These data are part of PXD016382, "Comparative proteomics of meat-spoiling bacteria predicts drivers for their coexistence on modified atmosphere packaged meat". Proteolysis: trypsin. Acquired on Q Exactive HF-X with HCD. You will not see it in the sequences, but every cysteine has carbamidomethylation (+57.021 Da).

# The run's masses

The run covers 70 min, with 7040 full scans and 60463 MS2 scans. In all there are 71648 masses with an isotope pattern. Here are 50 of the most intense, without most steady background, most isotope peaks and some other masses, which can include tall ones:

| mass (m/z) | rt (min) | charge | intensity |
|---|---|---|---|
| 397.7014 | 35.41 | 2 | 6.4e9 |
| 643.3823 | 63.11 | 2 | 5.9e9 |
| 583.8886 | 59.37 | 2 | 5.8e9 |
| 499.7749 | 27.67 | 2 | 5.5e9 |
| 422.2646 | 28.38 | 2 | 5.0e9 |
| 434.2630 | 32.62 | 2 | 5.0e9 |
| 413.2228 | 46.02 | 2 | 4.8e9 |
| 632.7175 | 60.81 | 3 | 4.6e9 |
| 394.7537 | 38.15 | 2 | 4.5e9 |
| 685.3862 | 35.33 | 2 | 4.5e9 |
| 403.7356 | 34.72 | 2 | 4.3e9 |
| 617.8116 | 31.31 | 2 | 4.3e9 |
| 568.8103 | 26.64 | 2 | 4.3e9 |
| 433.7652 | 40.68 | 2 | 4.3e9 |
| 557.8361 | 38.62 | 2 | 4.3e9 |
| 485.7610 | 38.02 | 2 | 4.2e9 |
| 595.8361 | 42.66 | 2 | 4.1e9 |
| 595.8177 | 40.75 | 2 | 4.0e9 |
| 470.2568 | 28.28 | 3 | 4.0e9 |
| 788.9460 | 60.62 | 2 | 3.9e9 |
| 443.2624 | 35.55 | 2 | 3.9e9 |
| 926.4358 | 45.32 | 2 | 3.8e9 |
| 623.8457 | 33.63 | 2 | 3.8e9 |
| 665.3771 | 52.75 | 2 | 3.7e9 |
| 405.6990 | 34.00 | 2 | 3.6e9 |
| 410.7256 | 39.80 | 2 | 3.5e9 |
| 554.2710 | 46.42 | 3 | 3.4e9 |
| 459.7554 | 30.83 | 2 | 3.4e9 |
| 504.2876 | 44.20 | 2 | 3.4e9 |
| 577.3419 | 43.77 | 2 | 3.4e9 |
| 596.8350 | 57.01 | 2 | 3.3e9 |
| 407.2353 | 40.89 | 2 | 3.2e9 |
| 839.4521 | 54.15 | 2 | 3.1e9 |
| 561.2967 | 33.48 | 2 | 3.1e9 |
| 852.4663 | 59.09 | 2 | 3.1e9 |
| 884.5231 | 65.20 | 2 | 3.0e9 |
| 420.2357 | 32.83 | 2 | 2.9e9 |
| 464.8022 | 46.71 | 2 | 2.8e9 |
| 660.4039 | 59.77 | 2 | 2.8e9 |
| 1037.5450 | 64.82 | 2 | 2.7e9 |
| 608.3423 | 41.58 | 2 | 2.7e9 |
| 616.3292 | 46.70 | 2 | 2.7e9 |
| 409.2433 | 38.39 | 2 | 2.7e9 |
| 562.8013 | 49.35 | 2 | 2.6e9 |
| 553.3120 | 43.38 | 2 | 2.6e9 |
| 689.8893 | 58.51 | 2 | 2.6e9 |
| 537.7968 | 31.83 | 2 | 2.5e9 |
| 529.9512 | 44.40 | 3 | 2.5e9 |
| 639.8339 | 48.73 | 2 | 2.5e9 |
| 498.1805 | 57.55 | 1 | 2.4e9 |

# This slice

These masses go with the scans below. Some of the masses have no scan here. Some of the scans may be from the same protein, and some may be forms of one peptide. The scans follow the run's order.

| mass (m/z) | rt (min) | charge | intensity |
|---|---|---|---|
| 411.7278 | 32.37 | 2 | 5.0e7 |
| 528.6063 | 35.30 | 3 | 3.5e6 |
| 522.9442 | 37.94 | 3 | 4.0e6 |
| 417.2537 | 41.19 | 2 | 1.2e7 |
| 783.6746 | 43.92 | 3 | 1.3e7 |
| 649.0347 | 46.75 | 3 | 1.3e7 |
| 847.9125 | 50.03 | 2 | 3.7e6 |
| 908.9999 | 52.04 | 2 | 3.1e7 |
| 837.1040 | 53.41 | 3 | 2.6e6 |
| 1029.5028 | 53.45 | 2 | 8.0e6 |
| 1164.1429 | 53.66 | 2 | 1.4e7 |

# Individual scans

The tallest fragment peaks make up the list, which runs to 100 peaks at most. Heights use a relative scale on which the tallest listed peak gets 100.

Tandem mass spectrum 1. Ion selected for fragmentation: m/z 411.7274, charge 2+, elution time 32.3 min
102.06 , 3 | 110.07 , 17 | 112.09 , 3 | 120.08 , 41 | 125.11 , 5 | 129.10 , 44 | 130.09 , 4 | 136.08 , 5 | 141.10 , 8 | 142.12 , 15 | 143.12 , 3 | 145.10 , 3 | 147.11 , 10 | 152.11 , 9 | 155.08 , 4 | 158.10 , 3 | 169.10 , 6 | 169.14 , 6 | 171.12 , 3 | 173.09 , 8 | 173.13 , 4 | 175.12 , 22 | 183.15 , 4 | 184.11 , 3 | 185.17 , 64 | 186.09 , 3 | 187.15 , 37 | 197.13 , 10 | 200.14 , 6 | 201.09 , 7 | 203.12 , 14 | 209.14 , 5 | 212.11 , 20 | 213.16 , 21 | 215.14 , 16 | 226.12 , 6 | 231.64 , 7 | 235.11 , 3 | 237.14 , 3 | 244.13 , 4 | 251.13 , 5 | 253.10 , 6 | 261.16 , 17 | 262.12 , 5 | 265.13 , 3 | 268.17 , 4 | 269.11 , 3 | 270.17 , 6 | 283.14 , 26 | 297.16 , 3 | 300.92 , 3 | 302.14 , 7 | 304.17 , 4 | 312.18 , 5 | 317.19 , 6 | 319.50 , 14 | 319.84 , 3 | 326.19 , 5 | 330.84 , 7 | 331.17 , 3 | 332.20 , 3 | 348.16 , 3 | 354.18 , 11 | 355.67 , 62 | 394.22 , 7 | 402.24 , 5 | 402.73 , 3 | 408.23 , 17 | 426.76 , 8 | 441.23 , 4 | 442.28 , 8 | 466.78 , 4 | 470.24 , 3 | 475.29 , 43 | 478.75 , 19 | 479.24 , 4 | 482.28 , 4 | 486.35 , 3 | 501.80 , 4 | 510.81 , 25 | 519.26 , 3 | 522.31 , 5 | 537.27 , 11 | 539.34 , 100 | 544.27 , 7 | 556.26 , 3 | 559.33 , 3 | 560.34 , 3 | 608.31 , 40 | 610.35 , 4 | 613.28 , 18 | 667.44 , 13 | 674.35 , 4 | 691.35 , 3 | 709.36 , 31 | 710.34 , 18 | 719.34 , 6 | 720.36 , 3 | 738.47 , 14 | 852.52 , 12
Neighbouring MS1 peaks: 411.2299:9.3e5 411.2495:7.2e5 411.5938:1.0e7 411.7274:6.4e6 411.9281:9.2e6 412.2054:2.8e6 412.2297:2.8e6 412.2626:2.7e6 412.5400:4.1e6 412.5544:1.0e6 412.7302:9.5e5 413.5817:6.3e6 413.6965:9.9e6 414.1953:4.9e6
What it could be:
1) LTAEFNK (99%)
Assignments:
102.06 → immonium E
120.08 → immonium F
129.10 → y1-H2O
130.09 → y1-NH3
147.11 → y1
187.15 → a2
197.13 → b2-H2O
215.14 → b2
244.13 → y2-NH3
261.16 → y2
268.17 → b3-H2O
302.14 → internal TAE
348.16 → internal AEF
408.23 → y3
519.26 → y4-H2O
537.27 → y4
608.31 → y5
691.35 → y6-H2O
709.36 → y6

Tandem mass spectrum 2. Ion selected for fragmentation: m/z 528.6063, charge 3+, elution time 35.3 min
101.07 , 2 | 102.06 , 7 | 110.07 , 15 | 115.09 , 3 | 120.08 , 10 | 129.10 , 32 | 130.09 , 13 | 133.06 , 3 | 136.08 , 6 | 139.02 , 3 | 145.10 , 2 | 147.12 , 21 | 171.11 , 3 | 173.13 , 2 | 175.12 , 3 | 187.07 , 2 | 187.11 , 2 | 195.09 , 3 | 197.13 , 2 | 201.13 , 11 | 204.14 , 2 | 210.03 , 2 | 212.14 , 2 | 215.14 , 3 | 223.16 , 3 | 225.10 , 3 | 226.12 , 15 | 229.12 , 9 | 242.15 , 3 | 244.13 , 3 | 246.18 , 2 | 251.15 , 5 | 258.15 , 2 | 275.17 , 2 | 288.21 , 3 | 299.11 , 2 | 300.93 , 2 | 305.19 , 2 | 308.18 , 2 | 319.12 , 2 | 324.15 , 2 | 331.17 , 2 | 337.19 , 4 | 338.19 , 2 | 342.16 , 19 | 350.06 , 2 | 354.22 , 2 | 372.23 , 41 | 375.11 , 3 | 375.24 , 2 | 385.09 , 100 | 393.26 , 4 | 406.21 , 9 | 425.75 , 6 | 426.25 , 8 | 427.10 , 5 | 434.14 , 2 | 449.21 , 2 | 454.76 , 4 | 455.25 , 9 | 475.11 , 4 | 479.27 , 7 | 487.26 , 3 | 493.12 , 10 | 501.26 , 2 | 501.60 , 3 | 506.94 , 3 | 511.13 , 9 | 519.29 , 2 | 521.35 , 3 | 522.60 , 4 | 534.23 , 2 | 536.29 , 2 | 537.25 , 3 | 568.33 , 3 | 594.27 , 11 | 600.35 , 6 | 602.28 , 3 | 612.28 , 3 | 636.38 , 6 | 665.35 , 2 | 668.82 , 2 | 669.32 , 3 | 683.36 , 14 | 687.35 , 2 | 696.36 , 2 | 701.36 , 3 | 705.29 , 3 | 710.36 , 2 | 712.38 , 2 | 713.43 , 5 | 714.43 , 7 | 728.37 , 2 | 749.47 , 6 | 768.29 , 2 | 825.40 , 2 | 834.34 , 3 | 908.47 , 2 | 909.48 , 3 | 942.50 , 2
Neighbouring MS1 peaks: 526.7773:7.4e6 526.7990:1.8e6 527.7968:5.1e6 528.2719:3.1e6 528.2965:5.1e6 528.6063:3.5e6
What it could be:
1) KM[Oxidation]EENGELDKFVK with an M+1 precursor (90%)
Assignments:
102.06 → immonium E
120.08 → immonium F
129.10 → y1-H2O
130.09 → y1-NH3
147.12 → y1
197.13 → y3++
212.14 → b2-CH4SO
246.18 → y2
375.24 → y6++
393.26 → y3
506.94 → prec-CH4SO+++
521.35 → y4
522.60 → prec-NH3+++
534.23 → b4
636.38 → y5
669.32 → b11++
749.47 → y6
834.34 → b7

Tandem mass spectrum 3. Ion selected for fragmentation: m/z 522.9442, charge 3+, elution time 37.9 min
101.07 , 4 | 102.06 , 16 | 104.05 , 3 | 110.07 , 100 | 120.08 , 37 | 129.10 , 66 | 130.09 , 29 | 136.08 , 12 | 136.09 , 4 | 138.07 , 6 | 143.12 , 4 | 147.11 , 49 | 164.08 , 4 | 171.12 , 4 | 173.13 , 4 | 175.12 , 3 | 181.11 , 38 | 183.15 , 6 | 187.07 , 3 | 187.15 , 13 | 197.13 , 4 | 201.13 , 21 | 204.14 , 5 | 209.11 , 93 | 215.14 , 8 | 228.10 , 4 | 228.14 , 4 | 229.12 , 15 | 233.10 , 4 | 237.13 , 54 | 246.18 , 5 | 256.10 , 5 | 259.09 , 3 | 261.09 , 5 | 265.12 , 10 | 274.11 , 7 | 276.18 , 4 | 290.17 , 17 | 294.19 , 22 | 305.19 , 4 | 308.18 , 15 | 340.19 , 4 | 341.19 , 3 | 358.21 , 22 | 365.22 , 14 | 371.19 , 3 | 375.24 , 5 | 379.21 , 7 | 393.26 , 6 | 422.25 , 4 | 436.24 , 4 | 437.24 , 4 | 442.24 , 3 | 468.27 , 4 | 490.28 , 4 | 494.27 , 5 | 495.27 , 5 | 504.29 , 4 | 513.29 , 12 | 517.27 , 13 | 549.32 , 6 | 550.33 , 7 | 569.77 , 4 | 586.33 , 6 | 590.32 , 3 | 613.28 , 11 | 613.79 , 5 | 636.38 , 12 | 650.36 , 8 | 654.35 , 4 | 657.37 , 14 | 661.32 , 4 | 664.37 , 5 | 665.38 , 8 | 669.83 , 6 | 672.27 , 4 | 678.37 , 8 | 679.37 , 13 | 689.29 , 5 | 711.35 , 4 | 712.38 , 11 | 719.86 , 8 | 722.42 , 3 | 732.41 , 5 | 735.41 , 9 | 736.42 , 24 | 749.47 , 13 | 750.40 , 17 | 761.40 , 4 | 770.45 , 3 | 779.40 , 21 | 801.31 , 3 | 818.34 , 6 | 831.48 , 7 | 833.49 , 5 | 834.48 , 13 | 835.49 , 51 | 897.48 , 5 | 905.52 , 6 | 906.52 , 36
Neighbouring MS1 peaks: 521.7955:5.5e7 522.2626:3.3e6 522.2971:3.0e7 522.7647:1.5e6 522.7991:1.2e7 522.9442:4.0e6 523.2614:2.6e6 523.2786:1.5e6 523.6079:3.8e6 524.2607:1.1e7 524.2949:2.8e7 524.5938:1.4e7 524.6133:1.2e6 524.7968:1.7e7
What it could be:
1) KMEENGELDKFVK (90%)
Assignments:
102.06 → immonium E
104.05 → immonium M
120.08 → immonium F
129.10 → y1-H2O
130.09 → y1-NH3
147.11 → y1
197.13 → y3++
246.18 → y2
375.24 → y6++
393.26 → y3
468.27 → y8++
517.27 → prec-NH3+++
636.38 → y5
654.35 → y11++
661.32 → b11++
672.27 → b6-NH3
689.29 → b6
711.35 → y12-NH3++
719.86 → y12++
749.47 → y6
801.31 → b7-NH3
818.34 → b7
Likely interfering peptide: HAVAGIEAFK/2 at m/z 521.80, with b2 209.11, y2 294.19, b3 308.18, y3 365.22, b4 379.21, b5 436.24, y4 494.27, b6 549.32, y6 664.37, b7 678.37, y7 735.41, y8 834.48, y9 905.52

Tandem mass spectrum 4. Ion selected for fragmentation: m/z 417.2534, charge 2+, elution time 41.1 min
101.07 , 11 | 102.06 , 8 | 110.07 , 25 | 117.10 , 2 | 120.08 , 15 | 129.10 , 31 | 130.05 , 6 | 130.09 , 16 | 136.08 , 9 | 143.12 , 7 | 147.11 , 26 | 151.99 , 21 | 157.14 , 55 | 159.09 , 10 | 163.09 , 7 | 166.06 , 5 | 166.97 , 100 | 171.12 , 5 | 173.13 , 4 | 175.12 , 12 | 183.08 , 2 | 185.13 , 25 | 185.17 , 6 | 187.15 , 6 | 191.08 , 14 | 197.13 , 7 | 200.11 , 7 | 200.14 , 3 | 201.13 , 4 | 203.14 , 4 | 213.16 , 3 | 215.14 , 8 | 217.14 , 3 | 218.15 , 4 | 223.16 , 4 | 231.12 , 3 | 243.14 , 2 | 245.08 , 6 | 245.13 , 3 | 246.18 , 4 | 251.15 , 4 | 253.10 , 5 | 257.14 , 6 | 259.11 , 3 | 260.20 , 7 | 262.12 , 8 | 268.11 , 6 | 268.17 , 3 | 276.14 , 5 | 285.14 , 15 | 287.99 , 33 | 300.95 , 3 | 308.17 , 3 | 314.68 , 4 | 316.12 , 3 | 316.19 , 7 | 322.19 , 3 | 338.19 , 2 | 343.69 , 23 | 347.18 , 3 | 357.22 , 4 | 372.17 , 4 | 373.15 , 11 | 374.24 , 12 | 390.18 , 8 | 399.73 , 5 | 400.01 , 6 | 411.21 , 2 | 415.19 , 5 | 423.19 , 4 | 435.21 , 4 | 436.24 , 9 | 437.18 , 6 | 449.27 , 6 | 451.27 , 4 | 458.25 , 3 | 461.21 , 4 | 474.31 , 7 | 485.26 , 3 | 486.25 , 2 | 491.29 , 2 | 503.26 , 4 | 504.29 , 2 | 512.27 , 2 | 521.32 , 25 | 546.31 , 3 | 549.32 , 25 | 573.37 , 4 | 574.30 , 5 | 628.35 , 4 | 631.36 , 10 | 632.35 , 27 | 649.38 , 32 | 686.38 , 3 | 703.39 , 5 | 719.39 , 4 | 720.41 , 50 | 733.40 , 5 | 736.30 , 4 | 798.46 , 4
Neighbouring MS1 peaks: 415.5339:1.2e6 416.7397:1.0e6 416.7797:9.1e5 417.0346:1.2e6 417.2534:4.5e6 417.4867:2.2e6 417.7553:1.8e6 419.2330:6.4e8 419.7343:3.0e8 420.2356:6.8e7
What it could be:
1) LAQFNIK (99%)
Assignments:
101.07 → immonium Q
120.08 → immonium F
129.10 → y1-H2O
130.09 → y1-NH3
147.11 → y1
157.14 → a2
185.13 → b2
260.20 → y2
347.18 → internal AQF
357.22 → y3-NH3
374.24 → y3
390.18 → internal QFN
504.29 → y4-NH3
521.32 → y4
632.35 → y5-NH3
649.38 → y5
703.39 → y6-NH3
720.41 → y6
Likely interfering peptide: VADEIEIVGIHDTKK/4 at m/z 417.49, with b2 171.12, b4 415.19, y4 491.29, y5 628.35, y7 798.46

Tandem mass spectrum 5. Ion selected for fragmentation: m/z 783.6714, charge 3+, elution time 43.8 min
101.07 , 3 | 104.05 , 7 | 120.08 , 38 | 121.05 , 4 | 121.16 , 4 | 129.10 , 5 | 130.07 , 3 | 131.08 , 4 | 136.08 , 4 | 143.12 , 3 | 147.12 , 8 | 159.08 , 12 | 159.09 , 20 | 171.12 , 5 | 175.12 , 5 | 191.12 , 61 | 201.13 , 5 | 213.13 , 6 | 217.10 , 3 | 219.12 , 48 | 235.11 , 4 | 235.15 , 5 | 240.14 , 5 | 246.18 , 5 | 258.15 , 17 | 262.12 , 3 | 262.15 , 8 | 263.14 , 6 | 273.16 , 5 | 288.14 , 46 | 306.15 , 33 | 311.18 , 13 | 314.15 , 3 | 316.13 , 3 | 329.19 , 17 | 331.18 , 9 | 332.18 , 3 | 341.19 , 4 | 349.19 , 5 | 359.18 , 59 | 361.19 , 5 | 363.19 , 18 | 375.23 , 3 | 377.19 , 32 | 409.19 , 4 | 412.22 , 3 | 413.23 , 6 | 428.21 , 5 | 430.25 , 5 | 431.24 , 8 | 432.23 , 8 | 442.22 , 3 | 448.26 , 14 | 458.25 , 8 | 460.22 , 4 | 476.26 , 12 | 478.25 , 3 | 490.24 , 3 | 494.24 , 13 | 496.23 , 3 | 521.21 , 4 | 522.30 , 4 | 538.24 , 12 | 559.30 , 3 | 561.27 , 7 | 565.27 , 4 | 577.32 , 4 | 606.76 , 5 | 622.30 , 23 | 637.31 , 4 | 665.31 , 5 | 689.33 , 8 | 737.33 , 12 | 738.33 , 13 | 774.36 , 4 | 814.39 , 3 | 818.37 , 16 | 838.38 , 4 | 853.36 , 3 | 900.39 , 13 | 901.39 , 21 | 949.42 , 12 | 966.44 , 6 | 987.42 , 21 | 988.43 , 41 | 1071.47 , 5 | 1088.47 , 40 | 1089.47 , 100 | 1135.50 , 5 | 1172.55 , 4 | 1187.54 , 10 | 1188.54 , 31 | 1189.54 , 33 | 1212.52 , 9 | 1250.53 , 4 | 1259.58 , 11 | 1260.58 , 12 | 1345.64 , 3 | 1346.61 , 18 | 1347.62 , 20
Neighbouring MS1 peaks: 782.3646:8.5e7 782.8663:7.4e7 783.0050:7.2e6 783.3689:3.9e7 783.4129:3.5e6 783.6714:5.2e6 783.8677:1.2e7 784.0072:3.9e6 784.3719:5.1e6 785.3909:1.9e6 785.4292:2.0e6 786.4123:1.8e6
What it could be:
1) IGETHDGGAQMDWM[Oxidation]DQEQER (90%)
Assignments:
101.07 → immonium Q
104.05 → immonium M
143.12 → a2
159.09 → immonium W
171.12 → b2
175.12 → y1
432.23 → y3
561.27 → y4
606.76 → b12++
689.33 → y5
838.38 → b9
949.42 → b10-NH3
966.44 → b10
1212.52 → b12
Likely interfering peptide: AFSAVTSYDGAMTDK/2 at m/z 782.36, with y1 147.12, b2 219.12, b3 306.15, y3 363.19, b4 377.19, b5 476.26, y4 494.24, y5 565.27, y6 622.30, y7 737.33, y8 900.39, y9 987.42, y10 1088.47, y11 1187.54

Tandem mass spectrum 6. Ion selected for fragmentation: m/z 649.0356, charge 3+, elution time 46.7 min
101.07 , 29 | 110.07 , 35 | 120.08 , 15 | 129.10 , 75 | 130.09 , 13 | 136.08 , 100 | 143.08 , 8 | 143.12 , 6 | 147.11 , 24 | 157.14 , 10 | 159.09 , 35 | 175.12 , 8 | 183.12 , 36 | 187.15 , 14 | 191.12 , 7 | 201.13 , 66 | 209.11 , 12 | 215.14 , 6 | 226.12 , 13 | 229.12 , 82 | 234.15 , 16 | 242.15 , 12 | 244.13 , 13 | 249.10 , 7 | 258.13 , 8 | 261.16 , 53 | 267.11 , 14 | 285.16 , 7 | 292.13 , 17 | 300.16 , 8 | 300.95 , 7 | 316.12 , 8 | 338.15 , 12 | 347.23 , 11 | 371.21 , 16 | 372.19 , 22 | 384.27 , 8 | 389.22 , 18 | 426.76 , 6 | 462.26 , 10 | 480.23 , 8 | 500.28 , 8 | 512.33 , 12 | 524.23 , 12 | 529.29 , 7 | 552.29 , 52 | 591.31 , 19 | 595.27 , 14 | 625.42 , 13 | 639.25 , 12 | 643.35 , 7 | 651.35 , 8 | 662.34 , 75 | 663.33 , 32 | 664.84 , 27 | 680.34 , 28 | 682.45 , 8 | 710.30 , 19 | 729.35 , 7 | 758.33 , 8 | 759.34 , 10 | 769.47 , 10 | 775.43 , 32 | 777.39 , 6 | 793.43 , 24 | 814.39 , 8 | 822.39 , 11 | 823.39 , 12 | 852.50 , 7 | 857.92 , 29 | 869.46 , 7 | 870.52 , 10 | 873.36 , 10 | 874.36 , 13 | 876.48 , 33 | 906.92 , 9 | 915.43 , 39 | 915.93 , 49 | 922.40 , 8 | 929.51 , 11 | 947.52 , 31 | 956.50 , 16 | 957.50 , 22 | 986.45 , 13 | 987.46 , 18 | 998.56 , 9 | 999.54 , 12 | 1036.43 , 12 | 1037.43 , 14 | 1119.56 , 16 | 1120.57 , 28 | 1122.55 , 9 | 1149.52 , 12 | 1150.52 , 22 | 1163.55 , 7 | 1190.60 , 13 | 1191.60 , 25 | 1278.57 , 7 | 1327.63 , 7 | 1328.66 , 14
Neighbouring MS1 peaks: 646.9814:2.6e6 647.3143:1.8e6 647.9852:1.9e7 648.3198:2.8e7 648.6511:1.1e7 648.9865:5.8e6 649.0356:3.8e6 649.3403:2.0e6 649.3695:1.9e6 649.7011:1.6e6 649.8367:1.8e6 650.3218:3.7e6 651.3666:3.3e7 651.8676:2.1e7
What it could be:
1) KVGVQIGSTQATLAEDLSK (99%)
Assignments:
101.07 → immonium Q
129.10 → y1-H2O
130.09 → y1-NH3
147.11 → y1
234.15 → y2
347.23 → y3
426.76 → b9-H2O++
462.26 → y4
512.33 → b5
529.29 → y10-H2O++
591.31 → y5
643.35 → prec-NH3+++
662.34 → y6
769.47 → b8
775.43 → y7
852.50 → b9-H2O
870.52 → b9
876.48 → y8
929.51 → y9-H2O
947.52 → y9

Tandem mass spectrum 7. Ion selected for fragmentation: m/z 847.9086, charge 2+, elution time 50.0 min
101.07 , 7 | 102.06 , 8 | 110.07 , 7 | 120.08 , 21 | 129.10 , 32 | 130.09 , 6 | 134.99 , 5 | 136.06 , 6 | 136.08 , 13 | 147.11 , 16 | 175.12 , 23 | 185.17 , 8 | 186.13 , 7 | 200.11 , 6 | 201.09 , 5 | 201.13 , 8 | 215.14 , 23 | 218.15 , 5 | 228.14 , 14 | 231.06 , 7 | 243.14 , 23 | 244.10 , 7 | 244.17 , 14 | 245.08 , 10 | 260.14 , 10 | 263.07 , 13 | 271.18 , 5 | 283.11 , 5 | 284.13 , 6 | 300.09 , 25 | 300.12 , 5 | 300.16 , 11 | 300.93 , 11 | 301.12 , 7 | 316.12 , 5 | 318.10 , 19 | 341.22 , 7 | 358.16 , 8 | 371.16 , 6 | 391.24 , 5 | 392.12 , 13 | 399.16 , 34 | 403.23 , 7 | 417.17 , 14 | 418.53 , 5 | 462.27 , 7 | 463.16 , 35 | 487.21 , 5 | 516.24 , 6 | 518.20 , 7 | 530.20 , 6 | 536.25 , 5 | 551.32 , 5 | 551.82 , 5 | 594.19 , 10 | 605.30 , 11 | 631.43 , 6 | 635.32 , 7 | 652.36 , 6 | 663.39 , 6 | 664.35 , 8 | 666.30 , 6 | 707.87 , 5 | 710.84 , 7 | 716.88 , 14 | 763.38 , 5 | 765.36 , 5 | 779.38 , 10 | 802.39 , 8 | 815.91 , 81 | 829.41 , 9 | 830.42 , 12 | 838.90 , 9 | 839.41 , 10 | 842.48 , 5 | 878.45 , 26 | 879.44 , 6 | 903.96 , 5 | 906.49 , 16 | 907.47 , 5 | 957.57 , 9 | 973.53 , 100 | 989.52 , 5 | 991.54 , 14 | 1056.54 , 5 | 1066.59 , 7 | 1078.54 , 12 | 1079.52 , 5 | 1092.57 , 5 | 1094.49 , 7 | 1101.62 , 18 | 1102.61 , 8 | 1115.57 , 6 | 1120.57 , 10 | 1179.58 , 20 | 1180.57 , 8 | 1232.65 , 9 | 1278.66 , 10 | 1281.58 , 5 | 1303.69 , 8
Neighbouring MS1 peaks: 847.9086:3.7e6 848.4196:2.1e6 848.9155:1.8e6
What it could be:
1) DDSVVTGDPM[Oxidation]SIAFPK (70%)
2) other (30%)
Assignments:
120.08 → immonium F
129.10 → y1-H2O
130.09 → y1-NH3
147.11 → y1
231.06 → b2
244.17 → y2
300.09 → b3-H2O
318.10 → b3
391.24 → y3
399.16 → b4-H2O
417.17 → b4
462.27 → y4
516.24 → b5
815.91 → prec-CH4SO++
838.90 → prec-H2O++
839.41 → prec-NH3++
906.49 → y8
1078.54 → y10
1179.58 → y11
1278.66 → y12

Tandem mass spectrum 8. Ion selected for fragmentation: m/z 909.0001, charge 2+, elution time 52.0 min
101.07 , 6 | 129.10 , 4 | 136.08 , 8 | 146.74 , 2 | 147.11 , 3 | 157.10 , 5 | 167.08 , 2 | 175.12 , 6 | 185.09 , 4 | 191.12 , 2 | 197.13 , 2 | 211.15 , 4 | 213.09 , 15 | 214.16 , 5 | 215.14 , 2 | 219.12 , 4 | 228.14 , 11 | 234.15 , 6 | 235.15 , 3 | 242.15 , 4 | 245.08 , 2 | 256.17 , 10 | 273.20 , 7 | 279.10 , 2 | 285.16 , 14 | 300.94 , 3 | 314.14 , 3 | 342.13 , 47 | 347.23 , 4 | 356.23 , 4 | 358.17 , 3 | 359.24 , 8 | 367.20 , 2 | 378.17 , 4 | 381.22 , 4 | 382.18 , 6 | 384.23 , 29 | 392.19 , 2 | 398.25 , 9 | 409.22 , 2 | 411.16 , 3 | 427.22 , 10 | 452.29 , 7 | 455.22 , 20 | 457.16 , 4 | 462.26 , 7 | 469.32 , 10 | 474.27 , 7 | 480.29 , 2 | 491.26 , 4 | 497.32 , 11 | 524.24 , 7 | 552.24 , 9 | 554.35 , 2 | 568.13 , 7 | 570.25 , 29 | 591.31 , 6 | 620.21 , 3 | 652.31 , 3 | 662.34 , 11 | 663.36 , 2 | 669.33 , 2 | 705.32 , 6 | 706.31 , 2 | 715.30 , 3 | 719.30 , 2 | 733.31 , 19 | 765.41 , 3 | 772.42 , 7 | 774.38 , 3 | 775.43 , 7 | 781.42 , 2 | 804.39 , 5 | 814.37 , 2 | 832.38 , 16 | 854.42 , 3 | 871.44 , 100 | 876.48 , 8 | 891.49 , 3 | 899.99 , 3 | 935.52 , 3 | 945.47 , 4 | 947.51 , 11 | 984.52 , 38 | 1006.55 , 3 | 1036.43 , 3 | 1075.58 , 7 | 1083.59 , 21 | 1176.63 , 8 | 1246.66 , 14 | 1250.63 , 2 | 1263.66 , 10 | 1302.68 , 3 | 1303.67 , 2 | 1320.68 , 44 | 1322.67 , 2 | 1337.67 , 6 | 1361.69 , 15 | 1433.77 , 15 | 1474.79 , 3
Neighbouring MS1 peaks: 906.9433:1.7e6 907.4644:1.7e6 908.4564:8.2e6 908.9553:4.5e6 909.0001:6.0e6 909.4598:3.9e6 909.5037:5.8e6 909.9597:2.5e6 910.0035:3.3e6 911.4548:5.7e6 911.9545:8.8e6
Relative to scan 6, the neutral mass is about 128.10 Da lighter. Shared peaks include scan 6's y2, y3, y4, y5, y6, y7, y8 and y9. Shifted by that mass: scan 6's b5 to 384.23 (b4 here).
What it could be:
1) VGVQIGSTQATLAEDLSK (99%)
Assignments:
101.07 → immonium Q
129.10 → a2
147.11 → y1
157.10 → b2
234.15 → y2
256.17 → b3
285.16 → internal GVQ
347.23 → y3
356.23 → a4
358.17 → internal EDL
367.20 → b4-NH3
384.23 → b4
398.25 → internal GVQI
462.26 → y4
469.32 → a5
480.29 → b5-NH3
497.32 → b5
591.31 → y5
662.34 → y6
772.42 → y15-H2O++
775.43 → y7
781.42 → y15++
876.48 → y8
899.99 → prec-H2O++
947.51 → y9
1075.58 → y10
1176.63 → y11
1263.66 → y12
1302.68 → y13-H2O
1320.68 → y13
1433.77 → y14

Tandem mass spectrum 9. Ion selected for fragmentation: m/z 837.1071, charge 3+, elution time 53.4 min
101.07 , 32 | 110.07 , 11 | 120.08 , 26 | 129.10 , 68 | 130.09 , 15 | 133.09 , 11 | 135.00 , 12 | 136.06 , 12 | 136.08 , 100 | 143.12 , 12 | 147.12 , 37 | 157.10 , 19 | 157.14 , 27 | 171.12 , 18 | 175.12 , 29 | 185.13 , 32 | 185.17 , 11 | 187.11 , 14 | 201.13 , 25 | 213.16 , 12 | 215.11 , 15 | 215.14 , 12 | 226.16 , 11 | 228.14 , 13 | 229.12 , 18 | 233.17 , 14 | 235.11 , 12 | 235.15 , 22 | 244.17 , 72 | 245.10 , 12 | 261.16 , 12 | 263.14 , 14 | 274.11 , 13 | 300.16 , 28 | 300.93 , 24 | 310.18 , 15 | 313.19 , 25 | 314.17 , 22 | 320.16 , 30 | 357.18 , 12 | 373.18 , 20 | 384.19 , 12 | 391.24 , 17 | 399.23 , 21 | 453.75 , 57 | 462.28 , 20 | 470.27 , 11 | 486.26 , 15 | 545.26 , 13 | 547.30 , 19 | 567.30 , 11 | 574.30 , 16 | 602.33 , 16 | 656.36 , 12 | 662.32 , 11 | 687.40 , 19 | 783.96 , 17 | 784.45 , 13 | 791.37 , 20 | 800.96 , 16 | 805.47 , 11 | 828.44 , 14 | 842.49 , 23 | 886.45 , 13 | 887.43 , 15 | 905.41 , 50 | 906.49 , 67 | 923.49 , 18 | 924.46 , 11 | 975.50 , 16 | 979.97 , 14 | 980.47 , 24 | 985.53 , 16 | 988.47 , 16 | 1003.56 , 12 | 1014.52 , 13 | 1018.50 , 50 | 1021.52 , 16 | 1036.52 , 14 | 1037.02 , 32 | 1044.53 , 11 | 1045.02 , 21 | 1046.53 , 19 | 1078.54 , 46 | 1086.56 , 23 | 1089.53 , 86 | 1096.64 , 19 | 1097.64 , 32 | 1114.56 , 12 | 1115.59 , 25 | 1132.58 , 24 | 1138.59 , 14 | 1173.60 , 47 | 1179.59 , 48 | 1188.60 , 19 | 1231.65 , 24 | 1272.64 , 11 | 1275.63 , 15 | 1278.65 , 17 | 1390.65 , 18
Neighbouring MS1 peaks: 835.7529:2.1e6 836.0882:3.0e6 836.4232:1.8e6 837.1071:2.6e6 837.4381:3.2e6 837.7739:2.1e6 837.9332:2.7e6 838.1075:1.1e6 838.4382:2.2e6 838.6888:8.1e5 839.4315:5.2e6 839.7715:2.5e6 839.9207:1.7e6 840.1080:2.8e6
What it could be:
1) LAQFNIKDDSVVTGDPM[Oxidation]SIAFPK (99%)
Assignments:
101.07 → immonium Q
120.08 → immonium F
129.10 → y1-H2O
130.09 → y1-NH3
147.12 → y1
157.14 → a2
185.13 → b2
226.16 → y2-H2O
244.17 → y2
274.11 → internal TGD
313.19 → b3
373.18 → internal VTGD
391.24 → y3
453.75 → y8++
462.28 → y4
574.30 → b5
687.40 → b6
842.49 → y8-CH4SO
906.49 → y8
924.46 → b17++
1021.52 → y9
1078.54 → y10
1114.56 → b10-H2O
1115.59 → y11-CH4SO
1132.58 → b10
1173.60 → b22-NH3++
1179.59 → y11
1231.65 → b11
1278.65 → y12
Likely interfering peptide: GLIDSVALNEDGSIDR/2 at m/z 837.43, with b2 171.12, y1 175.12, b4 399.23, b5 486.26, y6 662.32, y7 791.37, y8 905.41, y9 1018.50, y10 1089.53, y11 1188.60, y12 1275.63

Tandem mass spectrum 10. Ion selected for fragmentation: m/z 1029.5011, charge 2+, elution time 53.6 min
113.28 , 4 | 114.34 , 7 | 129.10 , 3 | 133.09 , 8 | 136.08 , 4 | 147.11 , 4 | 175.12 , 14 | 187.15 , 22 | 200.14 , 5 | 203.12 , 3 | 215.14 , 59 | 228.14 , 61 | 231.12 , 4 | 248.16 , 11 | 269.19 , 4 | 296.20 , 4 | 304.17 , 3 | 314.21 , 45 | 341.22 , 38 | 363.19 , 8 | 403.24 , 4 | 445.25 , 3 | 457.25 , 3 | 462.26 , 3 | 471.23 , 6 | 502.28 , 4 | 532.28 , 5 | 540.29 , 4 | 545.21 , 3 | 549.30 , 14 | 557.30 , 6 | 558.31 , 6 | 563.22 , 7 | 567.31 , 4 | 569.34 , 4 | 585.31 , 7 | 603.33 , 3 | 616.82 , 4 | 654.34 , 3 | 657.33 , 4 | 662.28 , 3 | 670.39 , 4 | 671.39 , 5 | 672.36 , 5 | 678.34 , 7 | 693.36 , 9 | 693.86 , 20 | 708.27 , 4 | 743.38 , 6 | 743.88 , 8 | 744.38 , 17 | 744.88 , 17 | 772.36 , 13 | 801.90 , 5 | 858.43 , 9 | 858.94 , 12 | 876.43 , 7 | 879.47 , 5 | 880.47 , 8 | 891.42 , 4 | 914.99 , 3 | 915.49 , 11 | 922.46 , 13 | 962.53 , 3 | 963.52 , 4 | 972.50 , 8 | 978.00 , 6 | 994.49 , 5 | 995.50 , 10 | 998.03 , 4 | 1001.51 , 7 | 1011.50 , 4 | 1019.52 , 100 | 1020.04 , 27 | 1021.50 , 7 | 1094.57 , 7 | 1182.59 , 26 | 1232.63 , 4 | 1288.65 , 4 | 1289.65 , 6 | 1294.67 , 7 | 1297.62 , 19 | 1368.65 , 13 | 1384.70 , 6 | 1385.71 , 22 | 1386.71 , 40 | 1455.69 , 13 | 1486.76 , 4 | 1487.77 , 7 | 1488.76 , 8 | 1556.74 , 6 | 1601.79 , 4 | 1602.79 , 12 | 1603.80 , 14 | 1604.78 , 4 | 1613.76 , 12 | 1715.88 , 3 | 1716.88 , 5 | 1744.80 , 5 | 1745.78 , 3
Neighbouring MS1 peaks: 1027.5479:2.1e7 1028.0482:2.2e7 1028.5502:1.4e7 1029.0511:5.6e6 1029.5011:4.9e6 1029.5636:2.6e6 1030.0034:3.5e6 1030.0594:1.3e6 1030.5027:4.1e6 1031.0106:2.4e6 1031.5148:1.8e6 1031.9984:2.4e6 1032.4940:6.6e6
What it could be:
1) TLVMGTSADYPPFESVDTK (99%)
Assignments:
129.10 → y1-H2O
136.08 → immonium Y
147.11 → y1
187.15 → a2
203.12 → internal VM-CO
215.14 → b2
231.12 → internal VM
248.16 → y2
296.20 → b3-H2O
314.21 → b3
363.19 → y3
445.25 → b4
462.26 → y4
471.23 → internal PPFE
502.28 → b5
549.30 → y5
585.31 → b6-H2O
603.33 → b6
657.33 → internal PPFESV
678.34 → y6
743.38 → b8-H2O
876.43 → b9
922.46 → y8
1001.51 → y9-H2O
1019.52 → y9
1182.59 → y10
1297.62 → y11
1368.65 → y12
1455.69 → y13
1556.74 → y14
1613.76 → y15
1744.80 → y16

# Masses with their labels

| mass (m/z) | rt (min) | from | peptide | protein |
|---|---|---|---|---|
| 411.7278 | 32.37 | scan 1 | LTAEFNK | ABC transporter substrate-binding protein (A0A291KJL6) |
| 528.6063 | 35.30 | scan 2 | KM[Oxidation]EENGELDKFVK with an M+1 precursor | ABC transporter substrate-binding protein (A0A291KJL6) |
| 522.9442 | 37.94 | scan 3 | KMEENGELDKFVK | ABC transporter substrate-binding protein (A0A291KJL6) |
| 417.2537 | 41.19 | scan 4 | LAQFNIK | ABC transporter substrate-binding protein (A0A291KJL6) |
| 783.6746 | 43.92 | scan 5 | IGETHDGGAQMDWM[Oxidation]DQEQER | fusA |
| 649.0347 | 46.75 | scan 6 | KVGVQIGSTQATLAEDLSK | ABC transporter substrate-binding protein (A0A291KJL6) |
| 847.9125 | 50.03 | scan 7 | DDSVVTGDPM[Oxidation]SIAFPK (uncertain) | ABC transporter substrate-binding protein (A0A291KJL6), if the peptide is right |
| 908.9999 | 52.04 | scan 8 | VGVQIGSTQATLAEDLSK | ABC transporter substrate-binding protein (A0A291KJL6) |
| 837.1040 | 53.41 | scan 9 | LAQFNIKDDSVVTGDPM[Oxidation]SIAFPK | ABC transporter substrate-binding protein (A0A291KJL6) |
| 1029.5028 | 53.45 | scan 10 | TLVMGTSADYPPFESVDTK | ABC transporter substrate-binding protein (A0A291KJL6) |
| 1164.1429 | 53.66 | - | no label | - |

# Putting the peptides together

- Scans 1, 2, 3, 4, 6, 8, 9 and 10: 7 peptides of ABC transporter substrate-binding protein (CNY62_03430, A0A291KJL6). These scans cover residues 38-56, 146-164, 208-230, 234-240 and 244-256 of its 264 residues. Scan 7 may belong here too.